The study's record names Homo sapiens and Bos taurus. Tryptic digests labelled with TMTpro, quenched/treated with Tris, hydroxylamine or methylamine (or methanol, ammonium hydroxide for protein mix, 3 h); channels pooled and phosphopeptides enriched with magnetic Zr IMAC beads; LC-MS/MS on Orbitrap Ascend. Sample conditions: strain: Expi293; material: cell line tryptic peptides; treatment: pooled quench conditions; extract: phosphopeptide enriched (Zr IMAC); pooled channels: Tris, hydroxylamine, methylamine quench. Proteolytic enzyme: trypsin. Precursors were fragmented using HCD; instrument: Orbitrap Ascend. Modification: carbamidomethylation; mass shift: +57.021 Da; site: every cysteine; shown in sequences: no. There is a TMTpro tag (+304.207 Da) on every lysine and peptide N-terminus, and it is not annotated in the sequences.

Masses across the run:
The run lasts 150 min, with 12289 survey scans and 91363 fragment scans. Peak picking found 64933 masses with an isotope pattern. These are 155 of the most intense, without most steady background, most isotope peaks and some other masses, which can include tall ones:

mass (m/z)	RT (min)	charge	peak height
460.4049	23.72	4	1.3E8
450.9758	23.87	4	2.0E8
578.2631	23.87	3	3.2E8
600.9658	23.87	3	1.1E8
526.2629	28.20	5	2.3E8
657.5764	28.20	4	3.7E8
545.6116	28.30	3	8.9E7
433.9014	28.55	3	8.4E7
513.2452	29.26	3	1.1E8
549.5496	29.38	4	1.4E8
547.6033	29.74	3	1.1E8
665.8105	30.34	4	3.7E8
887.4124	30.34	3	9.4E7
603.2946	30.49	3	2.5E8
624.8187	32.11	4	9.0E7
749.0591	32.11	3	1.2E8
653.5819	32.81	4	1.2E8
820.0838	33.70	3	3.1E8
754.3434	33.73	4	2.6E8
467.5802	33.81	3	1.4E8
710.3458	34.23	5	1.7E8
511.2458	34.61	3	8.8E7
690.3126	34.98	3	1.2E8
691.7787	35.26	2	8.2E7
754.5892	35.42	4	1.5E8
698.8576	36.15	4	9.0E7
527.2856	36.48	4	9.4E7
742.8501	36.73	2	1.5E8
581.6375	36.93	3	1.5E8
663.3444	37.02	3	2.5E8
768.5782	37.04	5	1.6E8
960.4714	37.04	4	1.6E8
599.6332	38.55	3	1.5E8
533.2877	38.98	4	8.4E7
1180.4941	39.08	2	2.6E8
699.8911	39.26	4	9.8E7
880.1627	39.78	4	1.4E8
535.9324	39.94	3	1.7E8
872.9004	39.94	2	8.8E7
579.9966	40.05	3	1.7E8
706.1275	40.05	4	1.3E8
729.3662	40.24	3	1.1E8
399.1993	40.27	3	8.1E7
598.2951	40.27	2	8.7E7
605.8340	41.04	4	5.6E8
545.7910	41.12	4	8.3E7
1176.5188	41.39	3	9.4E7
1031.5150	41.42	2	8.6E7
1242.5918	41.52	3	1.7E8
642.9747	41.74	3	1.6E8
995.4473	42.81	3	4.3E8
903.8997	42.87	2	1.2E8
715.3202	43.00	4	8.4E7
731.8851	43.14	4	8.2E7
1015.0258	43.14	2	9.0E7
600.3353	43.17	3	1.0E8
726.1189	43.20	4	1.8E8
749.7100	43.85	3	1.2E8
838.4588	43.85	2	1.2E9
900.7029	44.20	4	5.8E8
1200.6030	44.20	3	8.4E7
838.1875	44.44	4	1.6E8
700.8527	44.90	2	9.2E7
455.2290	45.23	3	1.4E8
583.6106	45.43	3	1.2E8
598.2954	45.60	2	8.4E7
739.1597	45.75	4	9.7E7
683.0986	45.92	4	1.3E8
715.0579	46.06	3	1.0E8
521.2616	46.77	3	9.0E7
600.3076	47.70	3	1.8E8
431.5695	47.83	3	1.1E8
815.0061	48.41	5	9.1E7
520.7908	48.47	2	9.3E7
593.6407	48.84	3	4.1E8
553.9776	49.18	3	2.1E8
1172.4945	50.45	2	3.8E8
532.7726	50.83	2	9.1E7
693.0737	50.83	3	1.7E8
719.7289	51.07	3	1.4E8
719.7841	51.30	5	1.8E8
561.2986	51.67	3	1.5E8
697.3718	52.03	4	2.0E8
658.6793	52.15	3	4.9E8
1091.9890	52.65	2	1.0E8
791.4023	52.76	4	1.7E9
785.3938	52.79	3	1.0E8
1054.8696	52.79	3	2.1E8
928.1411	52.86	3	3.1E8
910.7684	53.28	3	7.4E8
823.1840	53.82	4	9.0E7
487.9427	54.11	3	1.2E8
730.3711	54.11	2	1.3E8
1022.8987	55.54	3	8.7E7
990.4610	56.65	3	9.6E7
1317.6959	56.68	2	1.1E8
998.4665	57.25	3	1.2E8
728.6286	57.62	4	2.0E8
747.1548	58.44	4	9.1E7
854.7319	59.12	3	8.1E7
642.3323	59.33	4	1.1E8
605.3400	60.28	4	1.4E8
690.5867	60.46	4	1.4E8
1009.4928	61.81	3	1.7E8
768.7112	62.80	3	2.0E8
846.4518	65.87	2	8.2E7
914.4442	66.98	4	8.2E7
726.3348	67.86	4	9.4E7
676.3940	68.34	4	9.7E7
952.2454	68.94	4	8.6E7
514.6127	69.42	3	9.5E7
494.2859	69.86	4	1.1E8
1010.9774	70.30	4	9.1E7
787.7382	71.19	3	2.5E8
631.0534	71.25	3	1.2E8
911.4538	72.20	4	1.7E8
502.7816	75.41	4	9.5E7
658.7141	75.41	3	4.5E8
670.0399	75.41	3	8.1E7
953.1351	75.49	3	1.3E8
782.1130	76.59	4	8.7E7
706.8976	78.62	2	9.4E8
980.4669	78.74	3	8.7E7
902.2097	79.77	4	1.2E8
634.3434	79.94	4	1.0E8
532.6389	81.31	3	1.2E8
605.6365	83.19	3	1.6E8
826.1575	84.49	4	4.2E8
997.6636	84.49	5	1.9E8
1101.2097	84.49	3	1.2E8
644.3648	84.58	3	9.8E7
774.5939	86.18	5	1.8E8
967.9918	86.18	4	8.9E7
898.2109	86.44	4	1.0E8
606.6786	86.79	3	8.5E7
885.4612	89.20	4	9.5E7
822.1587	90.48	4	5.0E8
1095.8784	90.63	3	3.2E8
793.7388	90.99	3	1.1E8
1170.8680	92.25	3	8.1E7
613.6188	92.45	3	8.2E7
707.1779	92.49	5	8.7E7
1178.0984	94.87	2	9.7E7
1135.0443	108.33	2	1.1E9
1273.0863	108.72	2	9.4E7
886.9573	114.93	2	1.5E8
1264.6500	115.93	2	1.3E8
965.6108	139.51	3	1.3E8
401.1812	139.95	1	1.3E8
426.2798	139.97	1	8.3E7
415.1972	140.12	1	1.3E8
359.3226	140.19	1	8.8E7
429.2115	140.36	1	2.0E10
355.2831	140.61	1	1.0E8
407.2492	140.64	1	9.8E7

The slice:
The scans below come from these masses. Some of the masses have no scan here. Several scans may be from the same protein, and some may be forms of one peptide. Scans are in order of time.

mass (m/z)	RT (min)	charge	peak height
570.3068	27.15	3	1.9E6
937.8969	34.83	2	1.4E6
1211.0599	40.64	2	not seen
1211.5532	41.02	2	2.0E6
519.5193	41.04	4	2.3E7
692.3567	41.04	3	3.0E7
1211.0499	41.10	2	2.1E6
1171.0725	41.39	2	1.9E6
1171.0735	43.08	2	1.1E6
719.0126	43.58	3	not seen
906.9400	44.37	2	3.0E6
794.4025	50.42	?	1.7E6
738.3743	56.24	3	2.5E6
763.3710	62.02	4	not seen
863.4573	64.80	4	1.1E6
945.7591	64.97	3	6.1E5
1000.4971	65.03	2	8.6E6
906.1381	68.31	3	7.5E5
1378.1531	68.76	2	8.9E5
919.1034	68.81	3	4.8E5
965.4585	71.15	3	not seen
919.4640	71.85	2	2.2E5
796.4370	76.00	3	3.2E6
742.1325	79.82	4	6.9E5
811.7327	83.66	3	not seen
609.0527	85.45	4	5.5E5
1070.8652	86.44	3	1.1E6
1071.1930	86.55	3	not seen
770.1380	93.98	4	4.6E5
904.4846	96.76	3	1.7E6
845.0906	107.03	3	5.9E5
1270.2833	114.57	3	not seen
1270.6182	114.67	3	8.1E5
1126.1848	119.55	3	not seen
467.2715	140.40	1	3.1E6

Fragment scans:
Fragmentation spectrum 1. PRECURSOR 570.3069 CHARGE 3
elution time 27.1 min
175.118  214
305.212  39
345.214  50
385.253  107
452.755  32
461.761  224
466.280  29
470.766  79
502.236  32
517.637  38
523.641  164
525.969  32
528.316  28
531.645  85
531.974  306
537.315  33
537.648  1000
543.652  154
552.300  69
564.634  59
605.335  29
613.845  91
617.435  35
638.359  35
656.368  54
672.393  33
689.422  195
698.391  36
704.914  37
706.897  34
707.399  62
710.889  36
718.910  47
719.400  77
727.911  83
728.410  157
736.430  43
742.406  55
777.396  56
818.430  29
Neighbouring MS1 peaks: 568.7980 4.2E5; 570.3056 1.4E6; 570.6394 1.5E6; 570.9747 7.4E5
Best candidate: IRDQRPSS(+79.97)PIR, probability 0.80 or IRDQRPS(+79.97)SPIR, probability 0.10
Source protein: Zinc finger CCCH-type containing 13 (ZC3H13, A0AAA9TT40, Bos taurus)
Annotated peaks (top candidate):
175.118,y1
385.253,y3
689.422,b3
345.214,b3^2
638.359,y6-H3PO4
461.761,y8-H3PO4^2
502.236,y8-NH3^2
672.393,b3-NH3
613.845,b8-H3PO4^2
718.910,b10-H3PO4^2
537.648,parent-H3PO4^3
564.634,parent-NH3^3
305.212,intact tag

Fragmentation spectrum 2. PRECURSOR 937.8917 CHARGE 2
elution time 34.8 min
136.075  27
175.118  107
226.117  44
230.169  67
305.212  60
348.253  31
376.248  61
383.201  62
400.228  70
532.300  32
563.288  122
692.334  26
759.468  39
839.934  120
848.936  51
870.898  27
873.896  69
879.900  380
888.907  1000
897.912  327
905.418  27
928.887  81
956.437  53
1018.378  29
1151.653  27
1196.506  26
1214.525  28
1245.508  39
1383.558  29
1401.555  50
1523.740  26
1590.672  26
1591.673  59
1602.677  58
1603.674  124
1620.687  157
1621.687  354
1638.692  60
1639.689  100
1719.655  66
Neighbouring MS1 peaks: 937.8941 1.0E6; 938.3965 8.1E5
Best candidate: ASS(+79.97)CETYEYPQR, probability 0.70 or AS(+79.97)SCETYEYPQR, probability 0.30
Source protein: GRB2-associated-binding protein 2 (GAB2, Q9UQC2)
Annotated peaks (top candidate):
175.118,y1
400.228,y3
563.288,y4
692.334,y5
956.437,y7
1245.508,y9
376.248,b1
383.201,y3-NH3
1401.555,y11-H3PO4
532.300,b3-H3PO4
1214.525,b8-H3PO4
1602.677,b11-H3PO4
348.253,a1
888.907,parent-H3PO4^2
928.887,parent-H2O^2
226.117,internal-PQ
136.075,Imm-Y
305.212,intact tag

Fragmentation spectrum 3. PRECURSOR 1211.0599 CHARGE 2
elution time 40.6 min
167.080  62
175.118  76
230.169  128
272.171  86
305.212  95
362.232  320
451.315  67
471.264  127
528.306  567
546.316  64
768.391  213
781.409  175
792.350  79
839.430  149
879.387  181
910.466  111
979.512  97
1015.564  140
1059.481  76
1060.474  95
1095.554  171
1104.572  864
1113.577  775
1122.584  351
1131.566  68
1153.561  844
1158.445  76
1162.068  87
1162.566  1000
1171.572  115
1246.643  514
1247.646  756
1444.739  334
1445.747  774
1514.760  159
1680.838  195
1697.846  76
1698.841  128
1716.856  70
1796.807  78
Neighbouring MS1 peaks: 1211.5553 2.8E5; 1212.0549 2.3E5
Best candidate: GPS(+79.97)PSS(+79.97)PTPPAAAAPAEQAPR, probability 0.60 or GPS(+79.97)PS(+79.97)SPTPPAAAAPAEQAPR, probability 0.35
Source protein: Glucocorticoid-induced transcript 1 protein (GLCCI1, Q86VQ1)
Annotated peaks (top candidate):
175.118,y1
272.171,y2
471.264,y4
768.391,y7
839.430,y8
910.466,y9
1246.643,y13
1444.739,y15
362.232,b1
1697.846,y18-H3PO4
528.306,b3-H3PO4
792.350,b5-H2O
879.387,b6-H3PO4
1162.068,parent-H3PO4^2
305.212,intact tag
1247.646,y13 isotope
1698.841,y18-H3PO4 isotope

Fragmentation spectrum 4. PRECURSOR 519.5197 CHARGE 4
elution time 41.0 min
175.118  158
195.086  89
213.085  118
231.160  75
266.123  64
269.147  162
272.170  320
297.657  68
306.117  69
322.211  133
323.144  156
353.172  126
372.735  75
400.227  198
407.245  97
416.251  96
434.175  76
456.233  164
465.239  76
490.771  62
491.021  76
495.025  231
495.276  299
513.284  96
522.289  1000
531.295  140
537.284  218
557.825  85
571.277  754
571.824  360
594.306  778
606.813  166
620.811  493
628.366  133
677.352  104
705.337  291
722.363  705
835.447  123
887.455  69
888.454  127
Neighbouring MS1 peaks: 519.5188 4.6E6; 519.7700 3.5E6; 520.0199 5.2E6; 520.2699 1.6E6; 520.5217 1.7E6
Best candidate: RLS(+79.97)TSPDVIQGHQPR, probability 0.95
Source protein: Ubiquitin-conjugating enzyme E2 J1 (UBE2J1, Q9Y385)
Annotated peaks:
175.118,y1
272.170,y2
400.227,y3
537.284,y4
269.147,y4^2
594.306,y5
297.657,y5^2
722.363,y6
835.447,y7
231.160,b1^2
465.239,b5^2
571.277,b7^2
620.811,b8^2
677.352,b9^2
705.337,y6-NH3
353.172,y6-NH3^2
322.211,b3-H3PO4^2
372.735,b4-H3PO4^2
416.251,b5-H3PO4^2
456.233,b5-H2O^2
522.289,b7-H3PO4^2
571.824,b8-H3PO4^2
628.366,b9-H3PO4^2
495.025,parent-H3PO4^4
195.086,internal-GH
213.085,internal-PD
266.123,internal-HQ
323.144,internal-QGH
495.276,parent-H3PO4^4 isotope

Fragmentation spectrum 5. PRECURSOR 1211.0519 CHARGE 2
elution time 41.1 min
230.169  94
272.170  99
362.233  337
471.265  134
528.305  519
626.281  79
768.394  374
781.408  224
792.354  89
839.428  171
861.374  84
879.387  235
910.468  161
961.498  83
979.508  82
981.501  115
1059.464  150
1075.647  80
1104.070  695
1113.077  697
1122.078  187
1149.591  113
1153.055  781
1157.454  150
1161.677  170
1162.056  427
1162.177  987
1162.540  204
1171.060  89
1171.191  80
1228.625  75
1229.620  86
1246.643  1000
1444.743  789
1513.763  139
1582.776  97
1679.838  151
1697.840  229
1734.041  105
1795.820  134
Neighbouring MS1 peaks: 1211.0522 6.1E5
Best candidate: GPS(+79.97)PSS(+79.97)PTPPAAAAPAEQAPR, probability 0.85 or GPS(+79.97)PS(+79.97)SPTPPAAAAPAEQAPR, probability 0.10
Source protein: Glucocorticoid-induced transcript 1 protein (GLCCI1, Q86VQ1)
Annotated peaks (top candidate):
272.170,y2
471.265,y4
768.394,y7
839.428,y8
910.468,y9
981.501,y10
1149.591,y12
1246.643,y13
1444.743,y15
1795.820,y18
362.233,b1
626.281,b3
1228.625,y13-H2O
1229.620,y13-NH3
1513.763,y16-H3PO4
1697.840,y18-H3PO4
528.305,b3-H3PO4
792.354,b5-H2O
879.387,b6-H3PO4
1157.454,b8-H2O
1162.056,parent-H3PO4^2

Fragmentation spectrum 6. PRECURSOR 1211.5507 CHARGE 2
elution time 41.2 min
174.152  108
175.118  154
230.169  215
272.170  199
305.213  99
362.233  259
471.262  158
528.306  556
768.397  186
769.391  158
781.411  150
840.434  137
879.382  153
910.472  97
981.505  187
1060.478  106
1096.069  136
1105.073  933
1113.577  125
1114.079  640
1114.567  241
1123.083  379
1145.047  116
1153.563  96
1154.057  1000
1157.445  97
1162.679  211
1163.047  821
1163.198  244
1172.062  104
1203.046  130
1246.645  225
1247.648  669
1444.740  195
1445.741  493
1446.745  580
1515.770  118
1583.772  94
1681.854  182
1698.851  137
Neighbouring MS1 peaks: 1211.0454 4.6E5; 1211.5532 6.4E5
Best candidate: GPS(+79.97)PSS(+79.97)PTPPAAAAPAEQAPR picked at isotope +1, probability 0.80 or GPS(+79.97)PS(+79.97)SPTPPAAAAPAEQAPR picked at isotope +1, probability 0.15
Source protein: Glucocorticoid-induced transcript 1 protein (GLCCI1, Q86VQ1)
Annotated peaks (top candidate):
175.118,y1
272.170,y2
471.262,y4
768.397,y7
910.472,y9
981.505,y10
1246.645,y13
1444.740,y15
362.233,b1
528.306,b3-H3PO4
879.382,b6-H3PO4
1157.445,b8-H2O
305.213,intact tag
1247.648,y13 isotope
1445.741,y15 isotope
1446.745,y15 2nd isotope

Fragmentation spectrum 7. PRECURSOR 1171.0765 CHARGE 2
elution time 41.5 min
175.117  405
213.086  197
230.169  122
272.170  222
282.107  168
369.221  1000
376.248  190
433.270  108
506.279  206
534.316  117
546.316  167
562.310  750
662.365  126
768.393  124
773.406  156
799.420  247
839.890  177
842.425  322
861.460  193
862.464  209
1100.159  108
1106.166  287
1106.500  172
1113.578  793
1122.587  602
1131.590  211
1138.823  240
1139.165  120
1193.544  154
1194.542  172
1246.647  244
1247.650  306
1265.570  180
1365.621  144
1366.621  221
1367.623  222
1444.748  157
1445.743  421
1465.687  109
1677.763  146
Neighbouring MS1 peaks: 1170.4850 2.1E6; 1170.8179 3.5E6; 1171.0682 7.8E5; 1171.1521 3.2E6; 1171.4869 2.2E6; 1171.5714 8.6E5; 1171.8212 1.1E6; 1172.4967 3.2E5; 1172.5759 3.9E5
Relative to scan 5, the neutral mass is about 79.95 Da lighter. Shared peaks include that scan's y2, y7, y13 and y15.
Best candidate: GPSPSS(+79.97)PTPPAAAAPAEQAPR, probability 0.65 or GPSPS(+79.97)SPTPPAAAAPAEQAPR, probability 0.25
Source protein: Glucocorticoid-induced transcript 1 protein (GLCCI1, Q86VQ1)
Annotated peaks (top candidate):
175.117,y1
272.170,y2
768.393,y7
1246.647,y13
1444.748,y15
546.316,b3
1131.590,y12-H2O
799.420,b6-H3PO4
1247.650,y13 isotope

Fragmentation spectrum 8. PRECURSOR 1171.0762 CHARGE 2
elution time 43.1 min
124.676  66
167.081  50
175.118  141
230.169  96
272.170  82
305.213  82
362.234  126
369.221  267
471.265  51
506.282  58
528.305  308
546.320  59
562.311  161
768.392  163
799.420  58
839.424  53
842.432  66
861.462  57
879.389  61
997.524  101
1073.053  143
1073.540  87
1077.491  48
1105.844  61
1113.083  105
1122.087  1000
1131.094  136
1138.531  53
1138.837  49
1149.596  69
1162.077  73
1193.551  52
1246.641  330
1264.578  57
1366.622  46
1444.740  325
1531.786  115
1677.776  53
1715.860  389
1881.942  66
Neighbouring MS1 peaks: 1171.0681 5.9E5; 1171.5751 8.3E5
Against scan 5, the neutral mass is about 79.95 Da lighter. Shared peaks include scan 5's b1, y2, y4, y7, y8, y12, y13 and y15. Moved by the same mass: that scan's y18 to 1715.860.
Best candidate: GPS(+79.97)PSSPTPPAAAAPAEQAPR, probability 0.95
Source protein: Glucocorticoid-induced transcript 1 protein (GLCCI1, Q86VQ1)
Annotated peaks:
175.118,y1
272.170,y2
471.265,y4
768.392,y7
839.424,y8
1149.596,y12
1246.641,y13
1444.740,y15
1531.786,y16
1715.860,y18
362.234,b1
1881.942,y20-H3PO4
528.305,b3-H3PO4
799.420,b6-H3PO4
879.389,b6-H2O
997.524,b8-H3PO4
1077.491,b8-H2O
1122.087,parent-H3PO4^2
1162.077,parent-H2O^2
305.213,intact tag

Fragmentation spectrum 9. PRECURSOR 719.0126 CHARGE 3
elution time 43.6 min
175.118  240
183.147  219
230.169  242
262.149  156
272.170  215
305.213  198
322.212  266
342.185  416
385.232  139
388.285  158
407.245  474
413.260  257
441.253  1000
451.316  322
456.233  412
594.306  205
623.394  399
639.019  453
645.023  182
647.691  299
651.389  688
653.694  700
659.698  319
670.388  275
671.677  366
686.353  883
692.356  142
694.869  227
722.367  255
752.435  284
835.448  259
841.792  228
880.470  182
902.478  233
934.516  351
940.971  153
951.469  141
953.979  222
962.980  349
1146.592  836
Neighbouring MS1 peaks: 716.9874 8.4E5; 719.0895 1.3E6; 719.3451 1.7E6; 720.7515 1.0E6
Against scan 4, this peptide measures about 79.97 Da heavier. The peaks in common include that scan's y1, y2, y5, y6 and y7.
Best candidate: RLS(+79.97)TS(+79.97)PDVIQGHQPR, probability 0.90
Source protein: Ubiquitin-conjugating enzyme E2 J1 (UBE2J1, Q9Y385)
Annotated peaks:
175.118,y1
272.170,y2
594.306,y5
722.367,y6
835.448,y7
934.516,y8
1146.592,y10
322.212,b3-H3PO4^2
456.233,b5-H3PO4^2
686.353,parent-H3PO4^3
305.213,intact tag

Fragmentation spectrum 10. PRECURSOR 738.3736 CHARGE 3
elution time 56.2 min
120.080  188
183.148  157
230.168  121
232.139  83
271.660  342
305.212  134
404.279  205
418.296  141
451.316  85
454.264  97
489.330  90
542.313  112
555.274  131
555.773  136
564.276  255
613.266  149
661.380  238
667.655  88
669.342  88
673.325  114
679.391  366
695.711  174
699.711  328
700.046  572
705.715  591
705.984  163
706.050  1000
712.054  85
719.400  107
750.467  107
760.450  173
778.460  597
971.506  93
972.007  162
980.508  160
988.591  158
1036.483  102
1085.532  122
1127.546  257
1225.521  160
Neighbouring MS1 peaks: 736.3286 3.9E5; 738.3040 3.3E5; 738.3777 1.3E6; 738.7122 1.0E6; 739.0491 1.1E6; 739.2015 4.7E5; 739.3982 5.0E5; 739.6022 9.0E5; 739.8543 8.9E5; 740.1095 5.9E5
Best candidate: VTSSVPLPSGSTSS(+79.97)PGRGR, probability 0.60 or VTSSVPLPSGSTS(+79.97)SPGRGR, probability 0.10 or VTSSVPLPSGS(+79.97)TSSPGRGR, probability 0.10 or VTSSVPLPS(+79.97)GSTSSPGRGR, probability 0.05
Source protein: Sorting nexin-17 (SNX17, Q15036)
Annotated peaks (top candidate):
232.139,y2
542.313,y5
271.660,y5^2
1225.521,y12
613.266,y12^2
404.279,b1
679.391,b4
778.460,b5
988.591,b7
1127.546,y12-H3PO4
564.276,y12-H3PO4^2
669.342,y14-H3PO4^2
661.380,b4-H2O
760.450,b5-H2O
750.467,a5
705.715,parent-H3PO4^3
305.212,intact tag
706.050,parent-H3PO4^3 isotope

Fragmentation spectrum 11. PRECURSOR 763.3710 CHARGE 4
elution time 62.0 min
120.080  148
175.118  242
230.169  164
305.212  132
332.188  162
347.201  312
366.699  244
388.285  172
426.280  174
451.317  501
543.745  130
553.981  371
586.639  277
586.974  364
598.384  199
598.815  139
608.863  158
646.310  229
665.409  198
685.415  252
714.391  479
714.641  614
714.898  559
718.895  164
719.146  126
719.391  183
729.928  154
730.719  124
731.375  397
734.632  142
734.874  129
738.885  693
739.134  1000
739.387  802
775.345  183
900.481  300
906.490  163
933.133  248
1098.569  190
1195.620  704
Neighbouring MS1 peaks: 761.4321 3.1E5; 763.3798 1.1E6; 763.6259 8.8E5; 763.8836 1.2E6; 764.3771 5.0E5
Best candidate: RSDS(+79.97)QQAVKS(+79.97)PPLLESPDATR, probability 0.85
Source protein: Sorting nexin-17 (SNX17, Q15036)
Annotated peaks:
175.118,y1
347.201,y3
646.310,y6
775.345,y7
1098.569,y10
1195.620,y11
332.188,b3^2
543.745,b6^2
366.699,b4-H3PO4^2
738.885,parent-H3PO4^4
305.212,intact tag
739.134,parent-H3PO4^4 isotope
739.387,parent-H3PO4^4 2nd isotope

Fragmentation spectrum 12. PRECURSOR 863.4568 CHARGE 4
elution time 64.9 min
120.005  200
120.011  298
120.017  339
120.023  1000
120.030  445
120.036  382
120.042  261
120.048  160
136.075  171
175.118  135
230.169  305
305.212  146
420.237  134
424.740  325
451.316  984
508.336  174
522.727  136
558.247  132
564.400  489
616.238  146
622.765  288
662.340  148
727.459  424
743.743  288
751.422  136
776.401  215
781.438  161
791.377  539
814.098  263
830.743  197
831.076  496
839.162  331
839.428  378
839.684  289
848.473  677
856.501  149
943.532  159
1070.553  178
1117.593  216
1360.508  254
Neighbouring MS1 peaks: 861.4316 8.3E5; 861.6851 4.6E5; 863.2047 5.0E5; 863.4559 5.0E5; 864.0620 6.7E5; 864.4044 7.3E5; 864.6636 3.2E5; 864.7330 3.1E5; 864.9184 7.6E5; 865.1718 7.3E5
Best candidate: DEGKKTS(+79.97)ASDVTNIYPGDAGK picked at isotope +1, probability 0.45 or DEGKKT(+79.97)SASDVTNIYPGDAGK picked at isotope +1, probability 0.20 or DEGKKTSAS(+79.97)DVTNIYPGDAGK picked at isotope +1, probability 0.10
Source protein: Rab3 GTPase-activating protein catalytic subunit (RAB3GAP1, Q15042), if the peptide is right
Annotated peaks (top candidate):
451.316,y1
508.336,y2
751.422,y5
848.473,y6
424.740,y6^2
420.237,b1
856.501,b8-H3PO4^2
136.075,Imm-Y
305.212,intact tag

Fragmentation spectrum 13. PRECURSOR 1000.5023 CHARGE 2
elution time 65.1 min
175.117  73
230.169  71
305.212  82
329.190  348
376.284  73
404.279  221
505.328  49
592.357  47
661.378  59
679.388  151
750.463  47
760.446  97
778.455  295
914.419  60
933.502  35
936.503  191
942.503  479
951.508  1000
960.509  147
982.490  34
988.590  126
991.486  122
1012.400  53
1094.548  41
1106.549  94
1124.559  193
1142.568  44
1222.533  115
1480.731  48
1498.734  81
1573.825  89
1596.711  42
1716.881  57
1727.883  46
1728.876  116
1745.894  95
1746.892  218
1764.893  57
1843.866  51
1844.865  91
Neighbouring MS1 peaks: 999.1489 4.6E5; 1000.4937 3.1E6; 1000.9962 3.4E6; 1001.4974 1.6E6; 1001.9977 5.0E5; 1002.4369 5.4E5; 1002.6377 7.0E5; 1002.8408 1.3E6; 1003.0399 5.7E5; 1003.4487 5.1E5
Best candidate: VTSSVPLPSGSTSS(+79.97)PGR, probability 0.70 or VTSSVPLPSGSTS(+79.97)SPGR, probability 0.10 or VTSSVPLPSGS(+79.97)TSSPGR, probability 0.10 or VTSSVPLPS(+79.97)GSTSSPGR, probability 0.05
Source protein: Sorting nexin-17 (SNX17, Q15036)
Annotated peaks (top candidate):
175.117,y1
329.190,y3
1012.400,y10
1222.533,y12
1596.711,y16
404.279,b1
505.328,b2
592.357,b3
679.388,b4
778.455,b5
988.590,b7
914.419,y10-H3PO4
1124.559,y12-H3PO4
1498.734,y16-H3PO4
661.378,b4-H2O
760.446,b5-H2O
1573.825,b14-H3PO4
1727.883,b16-H3PO4
376.284,a1
750.463,a5
951.508,parent-H3PO4^2
991.486,parent-H2O^2
305.212,intact tag

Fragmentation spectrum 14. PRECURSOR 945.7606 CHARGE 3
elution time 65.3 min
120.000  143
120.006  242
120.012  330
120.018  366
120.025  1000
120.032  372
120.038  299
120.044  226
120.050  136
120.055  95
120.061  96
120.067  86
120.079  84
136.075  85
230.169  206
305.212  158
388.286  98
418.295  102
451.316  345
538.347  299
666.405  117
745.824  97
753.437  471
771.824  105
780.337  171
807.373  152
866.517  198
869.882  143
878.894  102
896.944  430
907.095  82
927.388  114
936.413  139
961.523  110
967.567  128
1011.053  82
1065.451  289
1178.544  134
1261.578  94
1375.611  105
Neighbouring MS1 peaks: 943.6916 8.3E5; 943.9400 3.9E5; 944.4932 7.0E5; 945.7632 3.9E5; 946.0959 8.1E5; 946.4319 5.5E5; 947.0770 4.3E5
Best candidate: NSADDEELT(+79.97)NDS(+79.97)LTLSQSK, probability 0.98
Source protein: PHD finger protein 14 (PHF14, O94880)
Annotated peaks:
451.316,y1
538.347,y2
666.405,y3
753.437,y4
866.517,y5
967.567,y6
807.373,b5
936.413,b6
1065.451,b7
1178.544,b8
1261.578,b9-H3PO4
1375.611,b10-H3PO4
305.212,intact tag

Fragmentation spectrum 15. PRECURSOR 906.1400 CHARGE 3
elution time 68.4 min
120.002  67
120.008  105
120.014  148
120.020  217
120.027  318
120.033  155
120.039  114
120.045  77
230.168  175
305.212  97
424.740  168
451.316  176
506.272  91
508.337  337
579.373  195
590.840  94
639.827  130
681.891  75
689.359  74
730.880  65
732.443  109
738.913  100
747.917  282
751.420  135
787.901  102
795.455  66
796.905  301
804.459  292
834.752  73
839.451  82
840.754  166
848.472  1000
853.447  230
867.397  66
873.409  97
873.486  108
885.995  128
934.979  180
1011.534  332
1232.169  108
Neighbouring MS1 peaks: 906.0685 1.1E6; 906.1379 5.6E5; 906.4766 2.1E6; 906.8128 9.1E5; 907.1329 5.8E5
Best candidate: KTSAS(+79.97)DVTNIYPGDAGK, probability 0.50 or KTS(+79.97)ASDVTNIYPGDAGK, probability 0.35 or KT(+79.97)SASDVTNIYPGDAGK, probability 0.10
Source protein: Rab3 GTPase-activating protein catalytic subunit (RAB3GAP1, Q15042)
Annotated peaks (top candidate):
451.316,y1
508.337,y2
579.373,y3
751.420,y5
848.472,y6
424.740,y6^2
1011.534,y7
506.272,y7^2
639.827,b6^2
689.359,b7^2
796.905,b9^2
853.447,b10^2
934.979,b11^2
590.840,b6-H3PO4^2
730.880,b8-H2O^2
747.917,b9-H3PO4^2
787.901,b9-H2O^2
804.459,b10-H3PO4^2
885.995,b11-H3PO4^2
873.486,parent-H3PO4^3
305.212,intact tag

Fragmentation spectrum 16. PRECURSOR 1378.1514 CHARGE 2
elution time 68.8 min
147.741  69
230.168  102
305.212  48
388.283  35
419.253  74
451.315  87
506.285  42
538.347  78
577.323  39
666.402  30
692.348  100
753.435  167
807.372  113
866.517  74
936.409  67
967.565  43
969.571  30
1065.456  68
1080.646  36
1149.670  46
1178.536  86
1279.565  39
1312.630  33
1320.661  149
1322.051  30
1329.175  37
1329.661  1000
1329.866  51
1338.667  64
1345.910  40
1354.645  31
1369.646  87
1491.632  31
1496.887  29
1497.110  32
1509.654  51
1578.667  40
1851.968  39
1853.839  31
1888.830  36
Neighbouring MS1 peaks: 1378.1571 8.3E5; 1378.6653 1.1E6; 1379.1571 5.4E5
Against scan 14, this peptide measures about 79.97 Da lighter. Recurring here: scan 14's b7, b8, y1, y2, y3, y4, y5 and y6.
Best candidate: NSADDEELTNDS(+79.97)LTLSQSK, probability 0.99
Source protein: PHD finger protein 14 (PHF14, O94880)
Annotated peaks:
451.315,y1
538.347,y2
666.402,y3
753.435,y4
866.517,y5
967.565,y6
1080.646,y7
419.253,b1
506.285,b2
577.323,b3
692.348,b4
807.372,b5
936.409,b6
1065.456,b7
1178.536,b8
1149.670,y8-H3PO4
1491.632,b11-NH3
1369.646,parent-NH3^2
305.212,intact tag

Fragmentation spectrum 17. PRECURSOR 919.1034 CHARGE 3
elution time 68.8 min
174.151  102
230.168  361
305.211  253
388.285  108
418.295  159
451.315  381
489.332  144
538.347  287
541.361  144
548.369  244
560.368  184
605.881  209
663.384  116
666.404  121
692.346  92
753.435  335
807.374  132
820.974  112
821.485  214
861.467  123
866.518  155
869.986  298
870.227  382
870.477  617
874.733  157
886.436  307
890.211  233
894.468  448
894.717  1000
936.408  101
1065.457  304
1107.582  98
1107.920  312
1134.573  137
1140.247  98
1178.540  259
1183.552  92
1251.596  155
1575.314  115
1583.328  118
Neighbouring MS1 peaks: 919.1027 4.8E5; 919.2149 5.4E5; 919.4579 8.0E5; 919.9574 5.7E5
The same neutral mass as scan 16, at another charge and at about the same time. Recurring here: that scan's b6, b7, b8, y1, y2, y3, y4 and y5.
Best candidate: NSADDEELTNDS(+79.97)LTLSQSK, probability 0.60 or NSADDEELTNDSLT(+79.97)LSQSK, probability 0.25 or NSADDEELT(+79.97)NDSLTLSQSK, probability 0.15
Source protein: PHD finger protein 14 (PHF14, O94880)
Annotated peaks (top candidate):
451.315,y1
538.347,y2
666.404,y3
753.435,y4
866.518,y5
692.346,b4
807.374,b5
936.408,b6
1065.457,b7
1178.540,b8
886.436,parent-H3PO4^3
305.211,intact tag

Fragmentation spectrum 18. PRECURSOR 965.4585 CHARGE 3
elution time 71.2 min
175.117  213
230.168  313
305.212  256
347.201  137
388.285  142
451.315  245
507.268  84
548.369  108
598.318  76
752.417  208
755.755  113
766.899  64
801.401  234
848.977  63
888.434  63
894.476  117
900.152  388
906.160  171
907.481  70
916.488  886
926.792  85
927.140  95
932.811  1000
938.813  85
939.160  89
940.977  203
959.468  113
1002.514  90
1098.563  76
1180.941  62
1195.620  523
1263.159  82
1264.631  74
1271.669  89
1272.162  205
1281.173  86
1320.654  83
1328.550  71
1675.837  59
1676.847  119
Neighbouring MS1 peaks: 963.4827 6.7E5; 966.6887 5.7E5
Relative to scan 11, this peptide measures about 156.10 Da lighter. Recurring here: that scan's y1, y3, y10 and y11.
Best candidate: SDS(+79.97)QQAVKS(+79.97)PPLLESPDATR, probability 0.80 or S(+79.97)DSQQAVKS(+79.97)PPLLESPDATR, probability 0.10
Source protein: Sorting nexin-17 (SNX17, Q15036)
Annotated peaks (top candidate):
175.117,y1
347.201,y3
888.434,y8
1098.563,y10
1195.620,y11
598.318,y11^2
507.268,b2
766.899,b8^2
1264.631,y12-H3PO4
848.977,y13-H3PO4^2
1002.514,b7-H3PO4
801.401,b9-H3PO4^2
932.811,parent-H3PO4^3
959.468,parent-H2O^3
305.212,intact tag

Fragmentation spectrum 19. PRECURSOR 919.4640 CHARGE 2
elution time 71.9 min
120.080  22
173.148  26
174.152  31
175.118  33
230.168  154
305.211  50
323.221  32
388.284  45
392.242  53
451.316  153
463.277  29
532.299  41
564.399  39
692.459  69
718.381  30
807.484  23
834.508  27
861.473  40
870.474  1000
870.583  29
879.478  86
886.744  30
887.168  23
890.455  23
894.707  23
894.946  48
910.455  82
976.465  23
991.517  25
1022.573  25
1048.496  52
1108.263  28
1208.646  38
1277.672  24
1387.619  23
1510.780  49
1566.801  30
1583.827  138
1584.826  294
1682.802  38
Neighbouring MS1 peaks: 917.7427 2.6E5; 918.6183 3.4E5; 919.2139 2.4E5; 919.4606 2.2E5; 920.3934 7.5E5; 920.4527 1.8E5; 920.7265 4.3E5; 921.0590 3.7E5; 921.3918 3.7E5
Best candidate: SAS(+79.97)WGSADQLK, probability 0.99
Source protein: Glucocorticoid-induced transcript 1 protein (GLCCI1, Q86VQ1)
Annotated peaks:
451.316,y1
564.399,y2
692.459,y3
807.484,y4
1022.573,y7
1208.646,y8
392.242,b1
463.277,b2
1387.619,b10
1277.672,y9-H3PO4
532.299,b3-H3PO4
718.381,b4-H3PO4
1048.496,b8-H3PO4
870.474,parent-H3PO4^2
910.455,parent-H2O^2
305.211,intact tag

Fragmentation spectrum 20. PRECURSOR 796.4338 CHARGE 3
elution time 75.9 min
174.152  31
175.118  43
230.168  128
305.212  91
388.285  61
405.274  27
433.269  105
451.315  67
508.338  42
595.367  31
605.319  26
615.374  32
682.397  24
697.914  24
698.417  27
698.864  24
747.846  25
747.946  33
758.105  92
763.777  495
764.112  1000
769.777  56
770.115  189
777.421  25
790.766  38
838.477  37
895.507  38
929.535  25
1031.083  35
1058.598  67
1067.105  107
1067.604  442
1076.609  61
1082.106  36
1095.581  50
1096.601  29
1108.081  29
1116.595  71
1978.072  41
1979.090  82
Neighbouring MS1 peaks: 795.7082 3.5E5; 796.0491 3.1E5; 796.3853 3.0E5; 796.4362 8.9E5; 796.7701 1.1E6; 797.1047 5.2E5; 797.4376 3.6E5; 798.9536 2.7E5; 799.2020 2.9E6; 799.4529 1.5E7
Best candidate: QIS(+79.97)FKAEVNSSGK, probability 0.99
Source protein: Ubiquitin-conjugating enzyme E2 J1 (UBE2J1, Q9Y385)
Annotated peaks:
451.315,y1
508.338,y2
595.367,y3
682.397,y4
895.507,y6
1095.581,y8
433.269,b1
615.374,b3-H3PO4
697.914,b7-H3PO4^2
405.274,a1
763.777,parent-H3PO4^3
790.766,parent-NH3^3
305.212,intact tag
698.417,b7-H3PO4^2 isotope
764.112,parent-H3PO4^3 isotope

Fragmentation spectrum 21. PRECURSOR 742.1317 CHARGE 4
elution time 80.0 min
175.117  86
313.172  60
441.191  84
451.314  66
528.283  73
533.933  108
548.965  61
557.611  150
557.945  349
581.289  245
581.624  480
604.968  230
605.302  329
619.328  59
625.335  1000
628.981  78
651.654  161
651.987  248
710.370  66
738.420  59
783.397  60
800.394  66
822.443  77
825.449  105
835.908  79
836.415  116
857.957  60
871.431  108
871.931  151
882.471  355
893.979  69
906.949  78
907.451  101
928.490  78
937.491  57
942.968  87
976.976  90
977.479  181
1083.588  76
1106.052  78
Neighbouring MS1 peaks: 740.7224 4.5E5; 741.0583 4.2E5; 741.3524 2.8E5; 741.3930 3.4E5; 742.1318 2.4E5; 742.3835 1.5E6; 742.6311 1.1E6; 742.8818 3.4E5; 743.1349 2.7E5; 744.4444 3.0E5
Best candidate: GSQHS(+79.97)PTRPPVAAAAASLGSLPGPGAAR, probability 0.65 or GS(+79.97)QHSPTRPPVAAAAASLGSLPGPGAAR, probability 0.20
Source protein: Glucocorticoid-induced transcript 1 protein (GLCCI1, Q86VQ1)
Annotated peaks (top candidate):
175.117,y1
528.283,y6
625.335,y7
313.172,y7^2
738.420,y8
825.449,y9
882.471,y10
441.191,b5^2
800.394,b12^2
533.933,b12^3
835.908,b13^2
557.611,b13^3
871.431,b14^2
581.289,b14^3
906.949,b15^2
604.968,b15^3
907.451,b26^3
783.397,b5-H3PO4
822.443,b14-H3PO4^2
857.957,b15-H3PO4^2
976.976,b17-H2O^2
581.624,b14^3 isotope
605.302,b15^3 isotope
836.415,b13^2 isotope
871.931,b14^2 isotope
977.479,b17-H2O^2 isotope

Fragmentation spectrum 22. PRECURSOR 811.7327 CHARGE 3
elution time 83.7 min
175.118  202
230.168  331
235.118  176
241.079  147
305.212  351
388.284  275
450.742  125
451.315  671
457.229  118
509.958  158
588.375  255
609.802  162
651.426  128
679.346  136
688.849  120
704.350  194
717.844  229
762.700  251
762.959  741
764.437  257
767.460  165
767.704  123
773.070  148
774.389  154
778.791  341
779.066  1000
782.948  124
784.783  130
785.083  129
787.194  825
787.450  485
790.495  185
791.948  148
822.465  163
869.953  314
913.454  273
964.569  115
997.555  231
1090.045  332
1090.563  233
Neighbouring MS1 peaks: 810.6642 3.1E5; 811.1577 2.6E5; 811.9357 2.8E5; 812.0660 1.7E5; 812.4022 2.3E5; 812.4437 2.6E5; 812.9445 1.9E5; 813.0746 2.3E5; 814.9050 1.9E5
Best candidate: FLQEHGSDS(+79.97)FLAEHK, probability 0.60 or FLQEHGS(+79.97)DSFLAEHK, probability 0.40
Source protein: Peptidyl-prolyl cis-trans isomerase FKBP3 (FKBP3, Q00688)
Annotated peaks (top candidate):
451.315,y1
588.375,y2
822.465,b4
609.802,b8^2
688.849,y10-H3PO4^2
717.844,b10-H3PO4^2
774.389,b11-H3PO4^2
305.212,intact tag

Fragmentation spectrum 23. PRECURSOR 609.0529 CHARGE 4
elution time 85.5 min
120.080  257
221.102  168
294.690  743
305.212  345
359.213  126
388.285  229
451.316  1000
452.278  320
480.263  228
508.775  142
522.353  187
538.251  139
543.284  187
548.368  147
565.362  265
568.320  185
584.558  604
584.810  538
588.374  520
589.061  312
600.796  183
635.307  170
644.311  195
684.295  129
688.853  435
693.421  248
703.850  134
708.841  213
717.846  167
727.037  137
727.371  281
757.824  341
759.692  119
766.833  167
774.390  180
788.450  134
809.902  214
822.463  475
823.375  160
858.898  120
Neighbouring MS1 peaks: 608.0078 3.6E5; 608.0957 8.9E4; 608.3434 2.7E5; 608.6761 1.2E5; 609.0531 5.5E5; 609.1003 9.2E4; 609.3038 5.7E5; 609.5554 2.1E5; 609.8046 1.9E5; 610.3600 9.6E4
Best candidate: FLQEHGS(+79.97)DSFLAEHK, probability 0.98
Source protein: Peptidyl-prolyl cis-trans isomerase FKBP3 (FKBP3, Q00688)
Annotated peaks:
451.316,y1
588.374,y2
294.690,y2^2
359.213,y3^2
788.450,y4
568.320,y7^2
452.278,b1
565.362,b2
693.421,b3
822.463,b4
480.263,b5^2
508.775,b6^2
766.833,b10^2
823.375,b11^2
858.898,b12^2
688.853,y10-H3PO4^2
543.284,b7-H3PO4^2
600.796,b8-H3PO4^2
644.311,b9-H3PO4^2
684.295,b9-H2O^2
717.846,b10-H3PO4^2
757.824,b10-H2O^2
774.390,b11-H3PO4^2
809.902,b12-H3PO4^2
584.558,parent-H3PO4^4
120.080,Imm-F
305.212,intact tag
584.810,parent-H3PO4^4 isotope

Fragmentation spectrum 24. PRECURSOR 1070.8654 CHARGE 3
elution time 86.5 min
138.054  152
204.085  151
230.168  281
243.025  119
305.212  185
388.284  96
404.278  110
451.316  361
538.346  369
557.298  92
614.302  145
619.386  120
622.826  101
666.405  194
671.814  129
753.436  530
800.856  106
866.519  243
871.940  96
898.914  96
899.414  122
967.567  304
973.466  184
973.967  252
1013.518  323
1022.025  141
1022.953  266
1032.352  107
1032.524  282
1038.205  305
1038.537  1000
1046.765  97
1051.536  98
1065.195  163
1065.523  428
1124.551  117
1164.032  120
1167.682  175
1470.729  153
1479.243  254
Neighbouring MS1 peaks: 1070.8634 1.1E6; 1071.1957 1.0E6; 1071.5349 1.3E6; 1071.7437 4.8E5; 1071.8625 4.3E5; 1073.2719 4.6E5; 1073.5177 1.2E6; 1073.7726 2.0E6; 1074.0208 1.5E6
Against scan 14, this peptide measures about 375.31 Da heavier. Shared peaks include scan 14's y1, y2, y3, y4, y5 and y6.
Best candidate: VLSRNS(+79.97)ADDEELTNDSLTLSQSK, probability 0.55 or VLS(+79.97)RNSADDEELTNDSLTLSQSK, probability 0.45
Source protein: PHD finger protein 14 (PHF14, O94880)
Annotated peaks (top candidate):
451.316,y1
538.346,y2
666.405,y3
753.436,y4
866.519,y5
967.567,y6
1167.682,y8
404.278,b1
614.302,b8^2
671.814,b9^2
800.856,b11^2
622.826,b9-H3PO4^2
898.914,b13-H2O^2
899.414,b13-NH3^2
973.466,b15-H3PO4^2
1164.032,b18-H2O^2
1038.205,parent-H3PO4^3
1065.195,parent-NH3^3
305.212,intact tag
973.967,b15-H3PO4^2 isotope
1038.537,parent-H3PO4^3 isotope
1065.523,parent-NH3^3 isotope

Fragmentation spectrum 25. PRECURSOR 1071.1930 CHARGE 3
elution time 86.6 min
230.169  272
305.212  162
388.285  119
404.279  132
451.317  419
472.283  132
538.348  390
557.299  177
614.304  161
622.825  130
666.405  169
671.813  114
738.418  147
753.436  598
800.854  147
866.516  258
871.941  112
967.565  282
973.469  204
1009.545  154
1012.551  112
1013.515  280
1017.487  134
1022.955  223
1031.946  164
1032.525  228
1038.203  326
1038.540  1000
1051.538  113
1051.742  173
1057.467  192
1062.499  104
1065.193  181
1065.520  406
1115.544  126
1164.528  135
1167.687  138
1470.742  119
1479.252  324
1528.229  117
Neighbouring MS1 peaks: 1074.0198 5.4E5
Best candidate: VLSRNS(+79.97)ADDEELTNDSLTLSQSK picked at isotope +1, probability 0.60 or VLS(+79.97)RNSADDEELTNDSLTLSQSK picked at isotope +1, probability 0.30 or VLS(+79.97)RNSADDEELTN(+0.98)DSLTLSQSK, probability 0.05
Source protein: PHD finger protein 14 (PHF14, O94880)
Annotated peaks (top candidate):
451.317,y1
538.348,y2
666.405,y3
753.436,y4
866.516,y5
967.565,y6
1167.687,y8
404.279,b1
614.304,b8^2
671.813,b9^2
800.854,b11^2
472.283,b6-H3PO4^2
622.825,b9-H3PO4^2
973.469,b15-H3PO4^2
1164.528,b18-NH3^2
1038.203,parent-H3PO4^3
1065.193,parent-NH3^3
305.212,intact tag
1038.540,parent-H3PO4^3 isotope
1065.520,parent-NH3^3 isotope

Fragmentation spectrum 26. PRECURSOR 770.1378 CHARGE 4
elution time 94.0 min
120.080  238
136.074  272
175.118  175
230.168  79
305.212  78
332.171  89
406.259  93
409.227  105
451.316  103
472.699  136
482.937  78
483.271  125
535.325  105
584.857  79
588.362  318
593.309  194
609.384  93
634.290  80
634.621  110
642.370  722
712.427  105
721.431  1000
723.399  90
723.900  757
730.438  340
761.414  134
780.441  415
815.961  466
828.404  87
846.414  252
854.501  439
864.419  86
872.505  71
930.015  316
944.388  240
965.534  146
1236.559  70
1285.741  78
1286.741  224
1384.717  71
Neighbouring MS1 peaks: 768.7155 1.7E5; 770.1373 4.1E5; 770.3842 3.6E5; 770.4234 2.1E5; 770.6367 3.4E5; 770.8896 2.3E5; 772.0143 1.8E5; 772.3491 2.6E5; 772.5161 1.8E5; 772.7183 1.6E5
Best candidate: KSTGSVDYLALDFQPSS(+79.97)PSPHR, probability 0.85 or KSTGSVDYLALDFQPS(+79.97)SPSPHR, probability 0.15
Source protein: GRB2-associated-binding protein 2 (GAB2, Q9UQC2)
Annotated peaks (top candidate):
175.118,y1
409.227,y3
593.309,y5
944.388,y8
472.699,y8^2
535.325,b5^2
584.857,b6^2
642.370,b7^2
723.900,b8^2
780.441,b9^2
815.961,b10^2
872.505,b11^2
930.015,b12^2
846.414,y8-H3PO4
1236.559,y11-H3PO4
120.080,Imm-F
136.074,Imm-Y
305.212,intact tag

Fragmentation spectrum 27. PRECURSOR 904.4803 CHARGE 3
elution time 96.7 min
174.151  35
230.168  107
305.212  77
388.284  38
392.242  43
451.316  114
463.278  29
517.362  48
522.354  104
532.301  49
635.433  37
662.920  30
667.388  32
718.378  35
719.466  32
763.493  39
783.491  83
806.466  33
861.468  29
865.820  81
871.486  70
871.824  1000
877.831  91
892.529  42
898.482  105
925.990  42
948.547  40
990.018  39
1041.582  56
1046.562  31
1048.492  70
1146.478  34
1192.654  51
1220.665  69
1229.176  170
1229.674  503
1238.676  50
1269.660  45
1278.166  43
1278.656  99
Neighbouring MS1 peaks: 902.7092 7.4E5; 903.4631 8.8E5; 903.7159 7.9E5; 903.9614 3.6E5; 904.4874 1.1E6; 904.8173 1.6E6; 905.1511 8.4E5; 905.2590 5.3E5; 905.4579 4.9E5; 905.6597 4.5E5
Relative to scan 19, the neutral mass is about 873.51 Da heavier. The peaks in common include scan 19's b1, b2 and y1.
Best candidate: SAS(+79.97)WGSADQLKEQIAK, probability 0.98
Source protein: Glucocorticoid-induced transcript 1 protein (GLCCI1, Q86VQ1)
Annotated peaks:
451.316,y1
522.354,y2
635.433,y3
763.493,y4
892.529,y5
662.920,y6^2
719.466,y7^2
783.491,y8^2
948.547,y12^2
1041.582,y13^2
392.242,b1
463.278,b2
1146.478,b8
532.301,b3-H3PO4
718.378,b4-H3PO4
1048.492,b8-H3PO4
861.468,b11-H3PO4^2
925.990,b12-H3PO4^2
990.018,b13-H3PO4^2
1046.562,b14-H3PO4^2
871.824,parent-H3PO4^3
898.482,parent-H2O^3
305.212,intact tag

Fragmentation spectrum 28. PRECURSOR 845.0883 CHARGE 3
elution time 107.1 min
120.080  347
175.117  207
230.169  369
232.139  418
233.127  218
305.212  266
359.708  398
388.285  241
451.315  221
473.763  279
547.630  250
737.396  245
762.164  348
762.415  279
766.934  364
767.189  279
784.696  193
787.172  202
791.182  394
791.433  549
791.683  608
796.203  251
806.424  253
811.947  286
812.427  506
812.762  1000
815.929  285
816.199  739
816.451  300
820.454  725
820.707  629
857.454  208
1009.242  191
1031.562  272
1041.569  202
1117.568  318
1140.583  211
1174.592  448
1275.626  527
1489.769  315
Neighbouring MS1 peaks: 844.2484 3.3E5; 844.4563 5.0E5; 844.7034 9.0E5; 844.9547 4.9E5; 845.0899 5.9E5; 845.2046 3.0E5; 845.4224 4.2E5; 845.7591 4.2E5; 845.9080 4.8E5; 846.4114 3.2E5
Best candidate: RTSS(+79.97)LDTITGPYLTGQWPR, probability 0.65 or RTS(+79.97)SLDTITGPYLTGQWPR, probability 0.20
Source protein: Glucocorticoid-induced transcript 1 protein (GLCCI1, Q86VQ1)
Annotated peaks (top candidate):
175.117,y1
857.454,y7
1117.568,y9
1174.592,y10
1275.626,y11
1489.769,y13
359.708,b4-H3PO4^2
473.763,b6-H3PO4^2
812.427,parent-H3PO4^3
305.212,intact tag
812.762,parent-H3PO4^3 isotope

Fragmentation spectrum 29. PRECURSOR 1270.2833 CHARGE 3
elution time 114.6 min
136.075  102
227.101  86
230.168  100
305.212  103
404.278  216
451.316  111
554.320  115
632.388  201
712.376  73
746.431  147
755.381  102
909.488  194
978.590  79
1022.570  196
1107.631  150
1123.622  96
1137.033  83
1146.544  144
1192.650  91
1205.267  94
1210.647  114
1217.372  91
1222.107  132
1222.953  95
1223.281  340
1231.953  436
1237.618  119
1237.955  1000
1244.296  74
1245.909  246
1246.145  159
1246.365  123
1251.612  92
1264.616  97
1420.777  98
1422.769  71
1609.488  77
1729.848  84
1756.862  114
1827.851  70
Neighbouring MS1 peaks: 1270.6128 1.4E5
Best candidate: VLDNYLTSPLPEEVDETS(+79.97)AEDEGVSQRK, probability 0.45 or VLDNYLTSPLPEEVDET(+79.97)SAEDEGVSQRK, probability 0.40 or VLDNYLTS(+79.97)PLPEEVDETSAEDEGVSQRK, probability 0.05
Source protein: Chloride intracellular channel protein 1 (CLIC1, O00299)
Annotated peaks (top candidate):
451.316,y1
978.590,y6
1107.631,y7
554.320,y7^2
404.278,b1
632.388,b3
746.431,b4
909.488,b5
1022.570,b6
1123.622,b7
1210.647,b8
1420.777,b10
1192.650,b8-H2O
1237.618,parent-H3PO4^3
1264.616,parent-NH3^3
136.075,Imm-Y
305.212,intact tag

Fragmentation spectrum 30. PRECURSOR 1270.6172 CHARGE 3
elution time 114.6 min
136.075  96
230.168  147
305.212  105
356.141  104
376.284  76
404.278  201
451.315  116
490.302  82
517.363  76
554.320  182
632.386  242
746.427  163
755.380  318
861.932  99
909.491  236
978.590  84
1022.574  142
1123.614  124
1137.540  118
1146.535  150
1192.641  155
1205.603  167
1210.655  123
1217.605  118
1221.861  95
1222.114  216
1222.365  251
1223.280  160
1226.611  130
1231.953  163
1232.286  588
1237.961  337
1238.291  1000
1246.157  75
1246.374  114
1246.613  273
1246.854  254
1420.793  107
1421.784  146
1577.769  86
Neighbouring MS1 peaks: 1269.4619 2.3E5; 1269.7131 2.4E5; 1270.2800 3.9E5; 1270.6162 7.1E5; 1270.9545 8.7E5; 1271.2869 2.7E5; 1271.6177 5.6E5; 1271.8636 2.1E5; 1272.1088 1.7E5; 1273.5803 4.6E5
Best candidate: VLDNYLTSPLPEEVDETS(+79.97)AEDEGVSQRK picked at isotope +1, probability 0.55 or VLDNYLTSPLPEEVDET(+79.97)SAEDEGVSQRK picked at isotope +1, probability 0.30
Source protein: Chloride intracellular channel protein 1 (CLIC1, O00299)
Annotated peaks (top candidate):
451.315,y1
978.590,y6
554.320,y7^2
404.278,b1
517.363,b2
632.386,b3
746.427,b4
909.491,b5
1022.574,b6
1123.614,b7
1210.655,b8
1420.793,b10
1192.641,b8-H2O
376.284,a1
356.141,internal-PEE
136.075,Imm-Y
305.212,intact tag

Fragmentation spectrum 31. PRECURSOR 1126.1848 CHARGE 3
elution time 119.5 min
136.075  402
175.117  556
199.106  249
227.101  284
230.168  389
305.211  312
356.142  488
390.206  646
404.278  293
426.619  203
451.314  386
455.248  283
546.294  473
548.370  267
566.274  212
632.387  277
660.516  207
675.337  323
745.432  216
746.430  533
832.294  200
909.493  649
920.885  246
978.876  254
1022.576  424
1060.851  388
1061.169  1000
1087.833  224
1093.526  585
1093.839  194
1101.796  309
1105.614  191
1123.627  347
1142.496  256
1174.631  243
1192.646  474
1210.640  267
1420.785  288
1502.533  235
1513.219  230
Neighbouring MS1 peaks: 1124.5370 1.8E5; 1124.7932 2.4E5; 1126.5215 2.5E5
Best candidate: VLDNYLTSPLPEEVDETS(+79.97)AEDEGVSQR, probability 0.55 or VLDNYLTSPLPEEVDET(+79.97)SAEDEGVSQR, probability 0.35
Source protein: Chloride intracellular channel protein 1 (CLIC1, O00299)
Annotated peaks (top candidate):
175.117,y1
390.206,y3
546.294,y5
675.337,y6
978.876,y17^2
404.278,b1
632.387,b3
746.430,b4
909.493,b5
1022.576,b6
1123.627,b7
1420.785,b10
1105.614,b7-H2O
1192.646,b8-H2O
1093.526,parent-H3PO4^3
199.106,internal-PE-CO
227.101,internal-PE
356.142,internal-PEE
566.274,internal-PLPEE
136.075,Imm-Y
305.211,intact tag

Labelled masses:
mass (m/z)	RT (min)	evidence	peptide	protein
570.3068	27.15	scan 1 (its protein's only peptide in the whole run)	IRDQRPSS(+79.97)PIR (site uncertain)	ZC3H13 (rests on one peptide)
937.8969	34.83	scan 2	ASS(+79.97)CETYEYPQR (site uncertain)	GAB2
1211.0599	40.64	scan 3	GPS(+79.97)PSS(+79.97)PTPPAAAAPAEQAPR (site uncertain)	GLCCI1
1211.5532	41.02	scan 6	GPS(+79.97)PSS(+79.97)PTPPAAAAPAEQAPR picked at isotope +1 (site uncertain)	GLCCI1
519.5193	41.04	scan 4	RLS(+79.97)TSPDVIQGHQPR	UBE2J1
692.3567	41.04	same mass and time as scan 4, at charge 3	RLS(+79.97)TSPDVIQGHQPR	UBE2J1
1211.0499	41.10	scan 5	GPS(+79.97)PSS(+79.97)PTPPAAAAPAEQAPR (site uncertain)	GLCCI1
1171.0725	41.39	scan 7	GPSPSS(+79.97)PTPPAAAAPAEQAPR (site uncertain)	GLCCI1
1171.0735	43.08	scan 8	GPS(+79.97)PSSPTPPAAAAPAEQAPR	GLCCI1
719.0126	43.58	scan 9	RLS(+79.97)TS(+79.97)PDVIQGHQPR	UBE2J1
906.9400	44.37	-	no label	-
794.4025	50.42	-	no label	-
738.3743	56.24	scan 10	VTSSVPLPSGSTSS(+79.97)PGRGR (site uncertain)	SNX17
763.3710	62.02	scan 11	RSDS(+79.97)QQAVKS(+79.97)PPLLESPDATR	SNX17
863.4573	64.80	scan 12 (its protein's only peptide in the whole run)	DEGKKTS(+79.97)ASDVTNIYPGDAGK picked at isotope +1 (only a guess)	RAB3GAP1, if the peptide is right (rests on one peptide)
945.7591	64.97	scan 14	NSADDEELT(+79.97)NDS(+79.97)LTLSQSK	PHF14
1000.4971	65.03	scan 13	VTSSVPLPSGSTSS(+79.97)PGR (site uncertain)	SNX17
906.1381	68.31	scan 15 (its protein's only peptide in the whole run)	KTSAS(+79.97)DVTNIYPGDAGK (site uncertain)	RAB3GAP1 (rests on one peptide)
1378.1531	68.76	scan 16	NSADDEELTNDS(+79.97)LTLSQSK	PHF14
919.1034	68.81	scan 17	NSADDEELTNDS(+79.97)LTLSQSK (site uncertain)	PHF14
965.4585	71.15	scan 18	SDS(+79.97)QQAVKS(+79.97)PPLLESPDATR (site uncertain)	SNX17
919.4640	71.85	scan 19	SAS(+79.97)WGSADQLK	GLCCI1
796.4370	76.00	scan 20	QIS(+79.97)FKAEVNSSGK	UBE2J1
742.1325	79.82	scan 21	GSQHS(+79.97)PTRPPVAAAAASLGSLPGPGAAR (site uncertain)	GLCCI1
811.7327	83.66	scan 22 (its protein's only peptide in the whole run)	FLQEHGSDS(+79.97)FLAEHK (site uncertain)	FKBP3 (rests on one peptide)
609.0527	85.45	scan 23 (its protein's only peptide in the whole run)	FLQEHGS(+79.97)DSFLAEHK	FKBP3 (rests on one peptide)
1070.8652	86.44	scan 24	VLSRNS(+79.97)ADDEELTNDSLTLSQSK (site uncertain)	PHF14
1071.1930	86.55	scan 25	VLSRNS(+79.97)ADDEELTNDSLTLSQSK picked at isotope +1 (modification uncertain)	PHF14
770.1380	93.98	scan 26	KSTGSVDYLALDFQPSS(+79.97)PSPHR (site uncertain)	GAB2
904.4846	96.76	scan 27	SAS(+79.97)WGSADQLKEQIAK	GLCCI1
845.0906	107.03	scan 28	RTSS(+79.97)LDTITGPYLTGQWPR (site uncertain)	GLCCI1
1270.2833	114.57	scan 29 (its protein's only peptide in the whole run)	VLDNYLTSPLPEEVDETS(+79.97)AEDEGVSQRK (site uncertain)	CLIC1 (rests on one peptide)
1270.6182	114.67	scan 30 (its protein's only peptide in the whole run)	VLDNYLTSPLPEEVDETS(+79.97)AEDEGVSQRK picked at isotope +1 (site uncertain)	CLIC1 (rests on one peptide)
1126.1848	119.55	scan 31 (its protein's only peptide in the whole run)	VLDNYLTSPLPEEVDETS(+79.97)AEDEGVSQR (site uncertain)	CLIC1 (rests on one peptide)
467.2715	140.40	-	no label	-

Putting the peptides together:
- Scans 2 and 26: 2 peptides of GRB2-associated-binding protein 2 (GAB2, Q9UQC2). These scans cover residues 403-414 and 607-628 of its 676 residues.
- Scans 3, 5, 6, 7, 8, 19, 21, 27 and 28: 5 peptides of Glucocorticoid-induced transcript 1 protein (GLCCI1, Q86VQ1). These scans cover residues 75-123, 169-187 and 221-236 of its 547 residues.
- Scans 4, 9 and 20: 2 peptides of Ubiquitin-conjugating enzyme E2 J1 (UBE2J1, Q9Y385). These scans cover residues 182-194 and 264-278 of its 318 residues.
- Scans 10, 11, 13 and 18: 4 peptides of Sorting nexin-17 (SNX17, Q15036). These scans cover residues 323-341 and 406-426 of its 470 residues.
- Scans 14, 16, 17, 24 and 25: 2 peptides of PHD finger protein 14 (PHF14, O94880). These scans cover residues 275-297 of its 948 residues.
- Scans 29, 30 and 31: 2 peptides of Chloride intracellular channel protein 1 (CLIC1, O00299). These scans cover residues 139-166 of its 241 residues.